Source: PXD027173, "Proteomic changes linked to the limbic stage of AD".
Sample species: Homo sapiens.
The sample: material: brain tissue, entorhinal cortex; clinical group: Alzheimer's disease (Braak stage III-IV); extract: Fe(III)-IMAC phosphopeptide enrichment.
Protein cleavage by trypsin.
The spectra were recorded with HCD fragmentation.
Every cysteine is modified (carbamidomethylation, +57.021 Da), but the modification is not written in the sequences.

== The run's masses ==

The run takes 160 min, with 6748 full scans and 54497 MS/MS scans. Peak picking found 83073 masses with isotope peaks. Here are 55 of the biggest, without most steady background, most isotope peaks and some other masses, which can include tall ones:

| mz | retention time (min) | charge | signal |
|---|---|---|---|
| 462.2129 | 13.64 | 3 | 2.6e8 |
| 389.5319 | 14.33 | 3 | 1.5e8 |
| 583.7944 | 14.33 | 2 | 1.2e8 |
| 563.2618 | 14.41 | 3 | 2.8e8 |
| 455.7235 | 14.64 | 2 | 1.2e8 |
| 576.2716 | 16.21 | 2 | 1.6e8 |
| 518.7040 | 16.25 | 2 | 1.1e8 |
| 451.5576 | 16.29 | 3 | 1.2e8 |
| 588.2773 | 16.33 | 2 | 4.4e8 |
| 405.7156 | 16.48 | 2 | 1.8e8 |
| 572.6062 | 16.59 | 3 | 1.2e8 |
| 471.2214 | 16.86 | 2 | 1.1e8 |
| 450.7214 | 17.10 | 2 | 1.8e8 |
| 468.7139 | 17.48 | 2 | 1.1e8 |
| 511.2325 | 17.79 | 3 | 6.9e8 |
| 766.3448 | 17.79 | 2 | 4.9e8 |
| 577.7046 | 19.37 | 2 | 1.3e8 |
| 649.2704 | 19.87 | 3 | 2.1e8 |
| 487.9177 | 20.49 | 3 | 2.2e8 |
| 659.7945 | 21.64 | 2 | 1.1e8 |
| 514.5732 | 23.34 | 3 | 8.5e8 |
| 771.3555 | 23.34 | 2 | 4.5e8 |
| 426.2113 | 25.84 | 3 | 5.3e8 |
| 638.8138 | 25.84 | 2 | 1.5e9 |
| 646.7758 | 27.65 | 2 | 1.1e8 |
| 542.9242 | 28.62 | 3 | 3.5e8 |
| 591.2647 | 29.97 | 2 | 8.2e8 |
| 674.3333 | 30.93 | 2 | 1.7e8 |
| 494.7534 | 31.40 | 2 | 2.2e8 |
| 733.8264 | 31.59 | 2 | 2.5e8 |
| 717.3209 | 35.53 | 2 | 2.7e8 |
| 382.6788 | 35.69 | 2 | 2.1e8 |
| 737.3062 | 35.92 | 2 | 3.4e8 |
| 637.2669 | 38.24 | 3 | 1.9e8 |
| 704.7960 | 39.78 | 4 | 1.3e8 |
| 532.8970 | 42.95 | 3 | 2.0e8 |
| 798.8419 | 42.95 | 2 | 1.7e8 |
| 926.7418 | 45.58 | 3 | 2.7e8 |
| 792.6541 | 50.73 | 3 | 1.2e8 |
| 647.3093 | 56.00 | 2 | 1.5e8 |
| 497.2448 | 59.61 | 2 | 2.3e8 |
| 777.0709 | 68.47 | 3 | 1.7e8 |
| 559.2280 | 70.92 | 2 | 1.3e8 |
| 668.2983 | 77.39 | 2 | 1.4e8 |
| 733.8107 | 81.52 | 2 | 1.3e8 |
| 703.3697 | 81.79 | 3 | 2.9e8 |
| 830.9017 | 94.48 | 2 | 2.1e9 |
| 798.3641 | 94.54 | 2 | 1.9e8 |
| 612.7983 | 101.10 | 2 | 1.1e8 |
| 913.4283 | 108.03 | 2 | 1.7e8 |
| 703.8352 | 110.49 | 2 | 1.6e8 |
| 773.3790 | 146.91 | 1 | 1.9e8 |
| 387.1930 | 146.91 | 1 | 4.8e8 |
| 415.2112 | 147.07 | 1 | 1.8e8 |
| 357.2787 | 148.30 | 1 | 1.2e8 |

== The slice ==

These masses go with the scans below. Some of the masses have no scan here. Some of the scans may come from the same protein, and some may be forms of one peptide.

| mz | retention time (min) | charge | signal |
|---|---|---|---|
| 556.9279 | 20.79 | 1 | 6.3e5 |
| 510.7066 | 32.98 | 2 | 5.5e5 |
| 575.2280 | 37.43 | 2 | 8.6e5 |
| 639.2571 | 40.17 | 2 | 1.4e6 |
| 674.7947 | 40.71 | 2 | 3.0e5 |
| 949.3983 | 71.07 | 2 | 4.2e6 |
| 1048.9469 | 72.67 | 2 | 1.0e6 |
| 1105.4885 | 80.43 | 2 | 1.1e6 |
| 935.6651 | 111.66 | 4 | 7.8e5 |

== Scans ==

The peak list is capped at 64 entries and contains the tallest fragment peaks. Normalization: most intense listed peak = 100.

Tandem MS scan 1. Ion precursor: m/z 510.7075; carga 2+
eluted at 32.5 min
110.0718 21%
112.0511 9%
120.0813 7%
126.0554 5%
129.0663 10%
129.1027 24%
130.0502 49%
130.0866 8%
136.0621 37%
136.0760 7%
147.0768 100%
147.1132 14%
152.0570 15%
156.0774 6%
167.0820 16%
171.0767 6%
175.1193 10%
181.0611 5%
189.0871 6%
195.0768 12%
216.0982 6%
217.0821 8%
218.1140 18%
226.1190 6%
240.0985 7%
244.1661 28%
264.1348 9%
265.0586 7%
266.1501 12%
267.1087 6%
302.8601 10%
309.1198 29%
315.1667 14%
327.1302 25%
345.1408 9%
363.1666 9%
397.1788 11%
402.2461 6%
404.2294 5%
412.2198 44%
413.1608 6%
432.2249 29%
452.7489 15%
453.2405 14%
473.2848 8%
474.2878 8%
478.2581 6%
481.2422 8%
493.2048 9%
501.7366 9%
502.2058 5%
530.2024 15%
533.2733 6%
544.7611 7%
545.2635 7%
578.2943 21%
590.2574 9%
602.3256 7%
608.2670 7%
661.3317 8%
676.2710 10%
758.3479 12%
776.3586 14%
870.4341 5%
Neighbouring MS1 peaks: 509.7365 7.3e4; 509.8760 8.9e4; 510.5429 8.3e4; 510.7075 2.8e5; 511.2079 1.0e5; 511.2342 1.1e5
Rank 1: ESQPS(ph)PPAQ (0.99)
Source protein: Microtubule-associated protein 2 (MAP2, P11137)
Annotation:
129.0663	y1-H2O
130.0502	y1-NH3
147.0768	y1
189.0871	a2
217.0821	b2
218.1140	y2
266.1501	internal PPA
315.1667	y3
327.1302	b3-H2O
345.1408	b3
412.2198	y4
481.2422	y5-H3PO4
530.2024	internal PS(ph)PPA
578.2943	y6-H3PO4
608.2670	b6-H3PO4
676.2710	y6
776.3586	b8-H3PO4

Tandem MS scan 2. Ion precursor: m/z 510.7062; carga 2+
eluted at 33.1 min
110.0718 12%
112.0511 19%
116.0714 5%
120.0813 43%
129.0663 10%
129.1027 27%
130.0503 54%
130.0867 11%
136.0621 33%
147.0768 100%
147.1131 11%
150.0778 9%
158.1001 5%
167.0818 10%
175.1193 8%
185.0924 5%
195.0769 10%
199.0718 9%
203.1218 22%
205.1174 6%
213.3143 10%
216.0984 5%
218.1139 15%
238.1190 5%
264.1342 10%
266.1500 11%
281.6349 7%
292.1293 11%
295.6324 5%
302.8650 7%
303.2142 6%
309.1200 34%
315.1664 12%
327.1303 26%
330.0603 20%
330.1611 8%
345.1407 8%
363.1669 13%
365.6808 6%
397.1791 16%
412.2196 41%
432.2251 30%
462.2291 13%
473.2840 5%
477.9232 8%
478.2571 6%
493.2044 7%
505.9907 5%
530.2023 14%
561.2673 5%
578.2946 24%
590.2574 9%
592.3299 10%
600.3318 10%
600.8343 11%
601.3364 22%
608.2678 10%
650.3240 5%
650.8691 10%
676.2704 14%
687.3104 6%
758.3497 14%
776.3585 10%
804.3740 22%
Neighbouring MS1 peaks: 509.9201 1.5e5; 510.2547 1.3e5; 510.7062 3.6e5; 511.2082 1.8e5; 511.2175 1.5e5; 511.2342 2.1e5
The same precursor as scan 1. Recurring here: scan 1's b3, y1, y2, y3, y4 and y6.
Rank 1: ESQPS(ph)PPAQ (0.98)
Source protein: Microtubule-associated protein 2 (MAP2, P11137)
Annotation:
129.0663	y1-H2O
130.0503	y1-NH3
147.0768	y1
199.0718	b2-H2O
218.1139	y2
266.1500	internal PPA
315.1664	y3
327.1303	b3-H2O
345.1407	b3
412.2196	y4
530.2023	internal PS(ph)PPA
578.2946	y6-H3PO4
608.2678	b6-H3PO4
676.2704	y6
776.3585	b8-H3PO4

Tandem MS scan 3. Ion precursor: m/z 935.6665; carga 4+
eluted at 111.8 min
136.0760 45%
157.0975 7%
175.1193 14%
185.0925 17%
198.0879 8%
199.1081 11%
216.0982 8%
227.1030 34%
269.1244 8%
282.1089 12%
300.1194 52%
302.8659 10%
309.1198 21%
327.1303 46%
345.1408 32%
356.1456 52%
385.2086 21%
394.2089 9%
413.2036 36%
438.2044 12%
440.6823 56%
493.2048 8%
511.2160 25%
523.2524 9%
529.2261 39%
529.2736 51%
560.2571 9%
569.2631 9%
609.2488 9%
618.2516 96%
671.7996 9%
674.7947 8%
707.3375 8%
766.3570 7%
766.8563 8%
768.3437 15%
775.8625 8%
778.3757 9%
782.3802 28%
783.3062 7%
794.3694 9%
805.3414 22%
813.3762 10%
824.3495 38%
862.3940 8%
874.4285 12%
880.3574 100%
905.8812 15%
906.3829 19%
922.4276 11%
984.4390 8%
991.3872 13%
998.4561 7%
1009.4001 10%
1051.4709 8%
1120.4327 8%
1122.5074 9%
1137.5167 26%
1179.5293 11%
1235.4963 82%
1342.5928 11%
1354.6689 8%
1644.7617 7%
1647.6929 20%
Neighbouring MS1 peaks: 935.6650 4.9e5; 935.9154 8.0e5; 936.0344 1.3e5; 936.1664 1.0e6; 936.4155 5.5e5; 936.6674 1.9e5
Rank 1: ESQPSPPAQEAGYSTLAQSYPSDLPEEPSS(ph)PQER (0.80); ESQPSPPAQEAGYSTLAQSYPSDLPEEPS(ph)SPQER (0.15)
Too few site-determining ions to place the modification firmly.
Source protein: Microtubule-associated protein 2 (MAP2, P11137)
Annotation (first sequence):
136.0760	immonium Y
157.0975	internal PS-CO
175.1193	y1
185.0925	internal PS
198.0879	internal SQ-H2O
199.1081	internal PE-CO
216.0982	internal SQ
227.1030	internal PE
282.1089	internal PSD-H2O
300.1194	internal PSD
327.1303	b3-H2O
345.1408	b3
356.1456	internal PEE
394.2089	internal PPAQ
413.2036	internal PSDL
440.6823	y7++
511.2160	b5-H2O
523.2524	internal PPAQE
529.2261	b5
529.2736	y4
569.2631	y10-H3PO4++
609.2488	b6-NH3
618.2516	y10++
674.7947	y11++
782.3802	y7-H3PO4
783.3062	y6
794.3694	b8
824.3495	y14++
880.3574	y7
905.8812	y15++
906.3829	y15++ 13C
922.4276	b9
991.3872	y8-H2O
1009.4001	y8
1051.4709	b10
1120.4327	y9-H2O
1122.5074	b11
1137.5167	y10-H3PO4
1179.5293	b12
1235.4963	y10
1342.5928	b13
1647.6929	y14

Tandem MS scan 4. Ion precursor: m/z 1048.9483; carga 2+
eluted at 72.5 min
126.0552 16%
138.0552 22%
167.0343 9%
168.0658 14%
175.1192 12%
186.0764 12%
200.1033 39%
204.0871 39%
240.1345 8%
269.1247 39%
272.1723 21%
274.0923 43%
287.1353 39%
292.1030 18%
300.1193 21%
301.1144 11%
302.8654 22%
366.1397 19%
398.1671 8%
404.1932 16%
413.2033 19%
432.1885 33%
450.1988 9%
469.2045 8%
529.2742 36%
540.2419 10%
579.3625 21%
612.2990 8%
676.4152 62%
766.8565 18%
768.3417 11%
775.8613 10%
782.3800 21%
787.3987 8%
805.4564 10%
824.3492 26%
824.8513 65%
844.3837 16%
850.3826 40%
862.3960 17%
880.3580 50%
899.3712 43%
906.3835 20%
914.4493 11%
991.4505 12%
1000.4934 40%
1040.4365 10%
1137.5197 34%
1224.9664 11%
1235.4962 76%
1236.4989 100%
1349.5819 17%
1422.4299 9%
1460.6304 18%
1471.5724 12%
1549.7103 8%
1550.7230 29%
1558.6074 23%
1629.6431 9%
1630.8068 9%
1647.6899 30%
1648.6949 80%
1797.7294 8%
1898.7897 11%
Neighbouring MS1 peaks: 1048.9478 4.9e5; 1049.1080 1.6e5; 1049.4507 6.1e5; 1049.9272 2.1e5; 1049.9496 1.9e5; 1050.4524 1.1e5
Rank 1: AQSYPSDLPEEPSS(ph)PQER (0.75); AQSYPSDLPEEPS(ph)SPQER (0.10)
Too few site-determining ions to place the modification firmly.
Source protein: Microtubule-associated protein 2 (MAP2, P11137)
Annotation (first sequence):
175.1192	y1
200.1033	b2
269.1247	b3-H2O
287.1353	b3
300.1193	internal PSD
413.2033	internal PSDL
432.1885	b4-H2O
450.1988	b4
529.2742	y4
782.3800	y7-H3PO4
824.3492	y14++
844.3837	b8-H2O
862.3960	b8
880.3580	y7
1040.4365	parent-NH3++
1137.5197	y10-H3PO4
1235.4962	y10
1236.4989	y10 13C
1549.7103	y14-H3PO4
1647.6899	y14

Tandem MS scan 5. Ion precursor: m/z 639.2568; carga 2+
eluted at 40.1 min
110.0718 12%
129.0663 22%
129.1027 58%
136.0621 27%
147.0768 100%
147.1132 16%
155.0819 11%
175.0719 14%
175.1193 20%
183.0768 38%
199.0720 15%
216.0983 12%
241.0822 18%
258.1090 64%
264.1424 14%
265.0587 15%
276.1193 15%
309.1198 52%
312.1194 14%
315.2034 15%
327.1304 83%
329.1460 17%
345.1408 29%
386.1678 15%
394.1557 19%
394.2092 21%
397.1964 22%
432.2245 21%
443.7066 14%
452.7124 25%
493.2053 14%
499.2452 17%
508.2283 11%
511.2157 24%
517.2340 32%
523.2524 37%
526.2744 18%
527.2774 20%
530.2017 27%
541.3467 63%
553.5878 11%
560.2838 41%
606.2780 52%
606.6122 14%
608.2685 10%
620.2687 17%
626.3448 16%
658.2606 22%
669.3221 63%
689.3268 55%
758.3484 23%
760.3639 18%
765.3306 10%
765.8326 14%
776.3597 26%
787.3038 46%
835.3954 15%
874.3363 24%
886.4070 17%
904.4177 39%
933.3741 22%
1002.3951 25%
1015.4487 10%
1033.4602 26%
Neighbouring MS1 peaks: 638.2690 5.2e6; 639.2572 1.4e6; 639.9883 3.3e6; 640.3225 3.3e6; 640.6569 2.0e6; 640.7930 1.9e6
Against scan 1, this peptide measures about 257.10 Da heavier. Shared peaks include scan 1's b3. Shifted by that mass: that scan's y4 to 669.3221 (y7 here), y6 to 933.3741 (y9 here).
Rank 1: ESQPS(ph)PPAQEAG (0.98)
Source protein: Microtubule-associated protein 2 (MAP2, P11137)
Annotation:
129.0663	y2-H2O
147.0768	y2
199.0720	b2-H2O
258.1090	y3-H2O
276.1193	y3
327.1304	b3-H2O
329.1460	internal AQE
345.1408	b3
386.1678	y4-H2O
394.2092	internal PPAQ
511.2157	b5-H3PO4
523.2524	internal PPAQE
530.2017	internal PS(ph)PPA
608.2685	b6-H3PO4
658.2606	internal PS(ph)PPAQ
669.3221	y7
776.3597	b8-H3PO4
835.3954	y9-H3PO4
874.3363	b8
904.4177	b9-H3PO4
933.3741	y9
1002.3951	b9
1033.4602	b10-H3PO4

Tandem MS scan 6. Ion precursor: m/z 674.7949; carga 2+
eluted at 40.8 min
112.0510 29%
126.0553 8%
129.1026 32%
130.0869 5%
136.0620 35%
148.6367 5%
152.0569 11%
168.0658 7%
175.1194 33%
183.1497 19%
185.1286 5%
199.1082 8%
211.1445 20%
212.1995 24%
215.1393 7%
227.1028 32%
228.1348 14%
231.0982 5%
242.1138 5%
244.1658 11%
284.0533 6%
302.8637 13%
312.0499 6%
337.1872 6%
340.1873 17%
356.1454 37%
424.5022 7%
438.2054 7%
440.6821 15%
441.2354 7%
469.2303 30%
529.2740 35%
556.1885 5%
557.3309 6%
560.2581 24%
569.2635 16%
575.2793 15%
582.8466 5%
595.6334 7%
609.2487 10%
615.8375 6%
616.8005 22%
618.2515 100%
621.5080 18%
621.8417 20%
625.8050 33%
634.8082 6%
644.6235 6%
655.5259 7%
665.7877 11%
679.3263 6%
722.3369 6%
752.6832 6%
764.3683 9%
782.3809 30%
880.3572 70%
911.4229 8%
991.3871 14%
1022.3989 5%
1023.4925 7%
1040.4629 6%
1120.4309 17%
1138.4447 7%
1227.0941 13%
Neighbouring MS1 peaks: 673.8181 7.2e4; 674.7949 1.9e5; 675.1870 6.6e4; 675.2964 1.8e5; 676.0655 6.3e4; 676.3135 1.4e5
Rank 1: LPEEPSS(ph)PQER (0.80); LPEEPS(ph)SPQER (0.15)
Too few site-determining ions to place the modification firmly.
Source protein: Microtubule-associated protein 2 (MAP2, P11137)
Annotation (first sequence):
175.1194	y1
183.1497	a2
199.1082	internal PE-CO
211.1445	b2
227.1028	internal PE
340.1873	b3
356.1454	internal PEE
440.6821	y7++
441.2354	a4
469.2303	b4
529.2740	y4
569.2635	y10-H3PO4++
609.2487	y10-H2O++
618.2515	y10++
625.8050	parent-H3PO4++
665.7877	parent-H2O++
722.3369	b7-H3PO4
782.3809	y7-H3PO4
880.3572	y7
911.4229	y8-H3PO4
991.3871	y8-H2O
1040.4629	y9-H3PO4
1120.4309	y9-H2O
1138.4447	y9

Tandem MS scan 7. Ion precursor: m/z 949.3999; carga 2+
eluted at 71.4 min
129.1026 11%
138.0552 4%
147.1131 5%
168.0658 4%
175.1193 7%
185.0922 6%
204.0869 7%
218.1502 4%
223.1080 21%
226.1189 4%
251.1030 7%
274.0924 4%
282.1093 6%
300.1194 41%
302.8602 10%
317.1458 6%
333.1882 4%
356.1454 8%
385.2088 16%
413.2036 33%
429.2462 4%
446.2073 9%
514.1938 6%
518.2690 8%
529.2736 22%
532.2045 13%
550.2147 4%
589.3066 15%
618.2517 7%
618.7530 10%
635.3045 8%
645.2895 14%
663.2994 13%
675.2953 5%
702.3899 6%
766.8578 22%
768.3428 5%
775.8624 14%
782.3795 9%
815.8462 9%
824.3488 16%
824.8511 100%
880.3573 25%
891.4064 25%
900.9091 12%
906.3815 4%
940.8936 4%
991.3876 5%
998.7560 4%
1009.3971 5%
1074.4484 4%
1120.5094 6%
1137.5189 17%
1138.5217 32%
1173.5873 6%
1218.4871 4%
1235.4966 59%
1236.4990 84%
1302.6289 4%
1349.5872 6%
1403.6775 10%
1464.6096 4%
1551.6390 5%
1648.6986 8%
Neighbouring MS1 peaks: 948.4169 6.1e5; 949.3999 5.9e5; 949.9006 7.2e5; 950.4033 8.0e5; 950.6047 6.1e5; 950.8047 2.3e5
Rank 1: SYPSDLPEEPSS(ph)PQER (0.70); SYPSDLPEEPS(ph)SPQER (0.20)
Too few site-determining ions to place the modification firmly.
Source protein: Microtubule-associated protein 2 (MAP2, P11137)
Annotation (first sequence):
175.1193	y1
223.1080	a2
251.1030	b2
282.1093	internal PSD-H2O
300.1194	internal PSD
356.1454	internal PEE
413.2036	internal PSDL
529.2736	y4
532.2045	b5-H2O
550.2147	b5
618.2517	y10++
618.7530	y10++ 13C
635.3045	a6
645.2895	b6-H2O
663.2994	b6
782.3795	y7-H3PO4
824.3488	y14++
880.3573	y7
991.3876	y8-H2O
1009.3971	y8
1137.5189	y10-H3PO4
1235.4966	y10
1236.4990	y10 13C

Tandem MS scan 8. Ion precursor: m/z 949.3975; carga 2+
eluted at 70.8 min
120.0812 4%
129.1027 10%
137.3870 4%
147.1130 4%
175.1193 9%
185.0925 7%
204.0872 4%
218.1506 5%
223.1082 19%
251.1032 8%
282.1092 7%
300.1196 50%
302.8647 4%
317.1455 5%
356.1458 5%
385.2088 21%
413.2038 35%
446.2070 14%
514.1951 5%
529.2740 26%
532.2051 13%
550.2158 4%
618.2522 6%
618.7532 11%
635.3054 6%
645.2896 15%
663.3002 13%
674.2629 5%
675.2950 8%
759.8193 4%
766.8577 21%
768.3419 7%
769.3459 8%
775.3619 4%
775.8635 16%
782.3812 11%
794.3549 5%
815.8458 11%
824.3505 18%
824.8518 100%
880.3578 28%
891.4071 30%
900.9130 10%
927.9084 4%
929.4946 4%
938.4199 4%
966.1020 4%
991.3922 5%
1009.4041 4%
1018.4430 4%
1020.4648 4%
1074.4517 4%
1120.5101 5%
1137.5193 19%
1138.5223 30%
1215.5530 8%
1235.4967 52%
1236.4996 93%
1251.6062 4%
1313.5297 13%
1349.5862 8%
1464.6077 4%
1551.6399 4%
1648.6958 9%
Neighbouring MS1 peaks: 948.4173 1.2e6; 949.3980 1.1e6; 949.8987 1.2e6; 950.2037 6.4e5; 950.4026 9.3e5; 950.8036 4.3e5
Rank 1: SYPSDLPEEPSS(ph)PQER (0.65); SYPSDLPEEPS(ph)SPQER (0.20)
Too few site-determining ions to place the modification firmly.
Source protein: Microtubule-associated protein 2 (MAP2, P11137)
Annotation (first sequence):
175.1193	y1
223.1082	a2
251.1032	b2
282.1092	internal PSD-H2O
300.1196	internal PSD
356.1458	internal PEE
413.2038	internal PSDL
529.2740	y4
532.2051	b5-H2O
550.2158	b5
618.2522	y10++
635.3054	a6
645.2896	b6-H2O
663.3002	b6
775.3619	y14-H3PO4++
782.3812	y7-H3PO4
824.3505	y14++
880.3578	y7
991.3922	y8-H2O
1009.4041	y8
1018.4430	b9
1137.5193	y10-H3PO4
1235.4967	y10

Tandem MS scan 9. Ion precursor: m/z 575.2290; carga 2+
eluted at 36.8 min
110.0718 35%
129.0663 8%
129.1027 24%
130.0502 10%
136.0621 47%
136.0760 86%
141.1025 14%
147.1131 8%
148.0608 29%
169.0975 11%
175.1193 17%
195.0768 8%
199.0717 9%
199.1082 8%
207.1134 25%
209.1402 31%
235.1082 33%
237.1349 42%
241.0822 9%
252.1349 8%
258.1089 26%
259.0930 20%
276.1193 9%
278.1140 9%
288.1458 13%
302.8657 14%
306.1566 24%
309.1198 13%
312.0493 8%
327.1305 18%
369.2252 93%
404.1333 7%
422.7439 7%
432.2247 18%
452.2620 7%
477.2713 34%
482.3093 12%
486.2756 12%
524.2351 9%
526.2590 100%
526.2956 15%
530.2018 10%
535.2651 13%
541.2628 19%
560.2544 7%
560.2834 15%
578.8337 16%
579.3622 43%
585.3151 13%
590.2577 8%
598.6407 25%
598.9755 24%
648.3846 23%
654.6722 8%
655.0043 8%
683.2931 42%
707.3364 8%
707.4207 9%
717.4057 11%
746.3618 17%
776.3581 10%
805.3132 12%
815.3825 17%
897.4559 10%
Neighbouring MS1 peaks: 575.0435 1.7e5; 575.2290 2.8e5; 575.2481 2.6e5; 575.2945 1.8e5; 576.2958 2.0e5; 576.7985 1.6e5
Relative to scan 5, this peptide measures about 128.06 Da lighter. Shifted by that mass: that scan's y3 to 148.0608 (y1 here), y7 to 541.2628 (y5 here), y9 to 805.3132 (y7 here).
Rank 1: ESQPS(ph)PPAQE (0.70); ES(ph)QPSPPAQE (0.15)
Too few site-determining ions to place the modification firmly.
Source protein: Microtubule-associated protein 2 (MAP2, P11137)
Annotation (first sequence):
130.0502	y1-H2O
148.0608	y1
199.0717	b2-H2O
258.1089	y2-H2O
259.0930	y2-NH3
276.1193	y2
327.1305	b3-H2O
524.2351	y5-NH3
541.2628	y5
707.3364	y7-H3PO4
776.3581	b8-H3PO4
805.3132	y7

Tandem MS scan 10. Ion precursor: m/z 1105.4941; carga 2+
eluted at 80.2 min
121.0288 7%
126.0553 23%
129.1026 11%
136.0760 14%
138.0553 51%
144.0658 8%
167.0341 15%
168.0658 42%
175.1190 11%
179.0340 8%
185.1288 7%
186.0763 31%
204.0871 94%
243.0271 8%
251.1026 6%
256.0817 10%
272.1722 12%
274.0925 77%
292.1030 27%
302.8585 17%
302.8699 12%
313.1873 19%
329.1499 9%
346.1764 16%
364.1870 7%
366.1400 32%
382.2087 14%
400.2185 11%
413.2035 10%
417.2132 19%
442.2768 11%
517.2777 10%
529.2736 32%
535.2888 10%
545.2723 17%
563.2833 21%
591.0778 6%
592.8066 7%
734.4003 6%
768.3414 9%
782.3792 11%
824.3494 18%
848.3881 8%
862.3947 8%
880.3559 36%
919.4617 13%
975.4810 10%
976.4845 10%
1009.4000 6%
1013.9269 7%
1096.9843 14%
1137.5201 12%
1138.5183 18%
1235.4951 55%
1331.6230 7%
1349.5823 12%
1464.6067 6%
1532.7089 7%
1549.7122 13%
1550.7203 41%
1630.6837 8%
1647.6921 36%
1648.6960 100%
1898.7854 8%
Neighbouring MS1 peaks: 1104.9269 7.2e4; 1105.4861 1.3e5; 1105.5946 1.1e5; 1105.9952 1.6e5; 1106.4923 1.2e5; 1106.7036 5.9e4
Rank 1: LAQSYPSDLPEEPSS(ph)PQER (0.75); LAQSYPSDLPEEPS(ph)SPQER (0.15)
Too few site-determining ions to place the modification firmly.
Source protein: Microtubule-associated protein 2 (MAP2, P11137)
Annotation (first sequence):
136.0760	immonium Y
175.1190	y1
185.1288	b2
313.1873	b3
382.2087	b4-H2O
400.2185	b4
413.2035	internal PSDL
529.2736	y4
535.2888	a5
545.2723	b5-H2O
563.2833	b5
782.3792	y7-H3PO4
824.3494	y14++
862.3947	b8
880.3559	y7
975.4810	b9
976.4845	b9 13C
1009.4000	y8
1137.5201	y10-H3PO4
1235.4951	y10
1549.7122	y14-H3PO4
1647.6921	y14

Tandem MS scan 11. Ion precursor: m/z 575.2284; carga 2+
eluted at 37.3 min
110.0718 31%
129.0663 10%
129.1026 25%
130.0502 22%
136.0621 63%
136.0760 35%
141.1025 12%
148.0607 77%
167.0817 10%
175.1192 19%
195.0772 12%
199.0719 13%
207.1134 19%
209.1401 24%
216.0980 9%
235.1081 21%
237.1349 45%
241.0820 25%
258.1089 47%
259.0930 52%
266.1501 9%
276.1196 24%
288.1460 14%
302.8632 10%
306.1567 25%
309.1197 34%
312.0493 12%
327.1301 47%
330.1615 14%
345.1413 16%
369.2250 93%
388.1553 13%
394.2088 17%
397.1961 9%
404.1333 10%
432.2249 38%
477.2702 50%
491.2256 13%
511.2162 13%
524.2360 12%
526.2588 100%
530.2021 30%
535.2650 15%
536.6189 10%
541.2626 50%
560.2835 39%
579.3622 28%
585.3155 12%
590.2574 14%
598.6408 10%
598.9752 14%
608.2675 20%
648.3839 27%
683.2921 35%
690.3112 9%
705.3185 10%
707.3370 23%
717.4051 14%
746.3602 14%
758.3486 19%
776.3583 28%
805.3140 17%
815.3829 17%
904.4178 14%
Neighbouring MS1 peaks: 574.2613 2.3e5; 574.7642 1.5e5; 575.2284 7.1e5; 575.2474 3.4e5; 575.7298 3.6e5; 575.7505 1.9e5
Relative to scan 5, this peptide measures about 128.06 Da lighter. Recurring here: scan 5's b3. Shifted by that mass: scan 5's y3 to 148.0607 (y1 here), y7 to 541.2626 (y5 here), y9 to 805.3140 (y7 here).
Rank 1: ESQPS(ph)PPAQE (0.95)
Source protein: Microtubule-associated protein 2 (MAP2, P11137)
Annotation:
130.0502	y1-H2O
148.0607	y1
199.0719	b2-H2O
258.1089	y2-H2O
259.0930	y2-NH3
266.1501	internal PPA
276.1196	y2
327.1301	b3-H2O
345.1413	b3
394.2088	internal PPAQ
511.2162	b5-H3PO4
524.2360	y5-NH3
530.2021	internal PS(ph)PPA
541.2626	y5
608.2675	b6-H3PO4
705.3185	b7-H3PO4
707.3370	y7-H3PO4
776.3583	b8-H3PO4
805.3140	y7
904.4178	b9-H3PO4

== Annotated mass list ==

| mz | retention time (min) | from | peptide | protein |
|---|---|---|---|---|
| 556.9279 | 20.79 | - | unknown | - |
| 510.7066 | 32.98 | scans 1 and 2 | ESQPS(ph)PPAQ | MAP2 |
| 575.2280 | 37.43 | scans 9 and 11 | ESQPS(ph)PPAQE | MAP2 |
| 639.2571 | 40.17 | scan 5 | ESQPS(ph)PPAQEAG | MAP2 |
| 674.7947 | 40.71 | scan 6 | LPEEPSS(ph)PQER (site uncertain) | MAP2 |
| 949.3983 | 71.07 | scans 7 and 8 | SYPSDLPEEPSS(ph)PQER (site uncertain) | MAP2 |
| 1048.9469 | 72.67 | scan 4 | AQSYPSDLPEEPSS(ph)PQER (site uncertain) | MAP2 |
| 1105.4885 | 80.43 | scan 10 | LAQSYPSDLPEEPSS(ph)PQER (site uncertain) | MAP2 |
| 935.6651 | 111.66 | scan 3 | ESQPSPPAQEAGYSTLAQSYPSDLPEEPSS(ph)PQER (site uncertain) | MAP2 |

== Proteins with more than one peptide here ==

- Scans 1, 2, 3, 4, 5, 6, 7, 8, 9, 10 and 11: 8 peptides of Microtubule-associated protein 2 (MAP2, P11137). These scans cover residues 625-658 of its 1827 residues.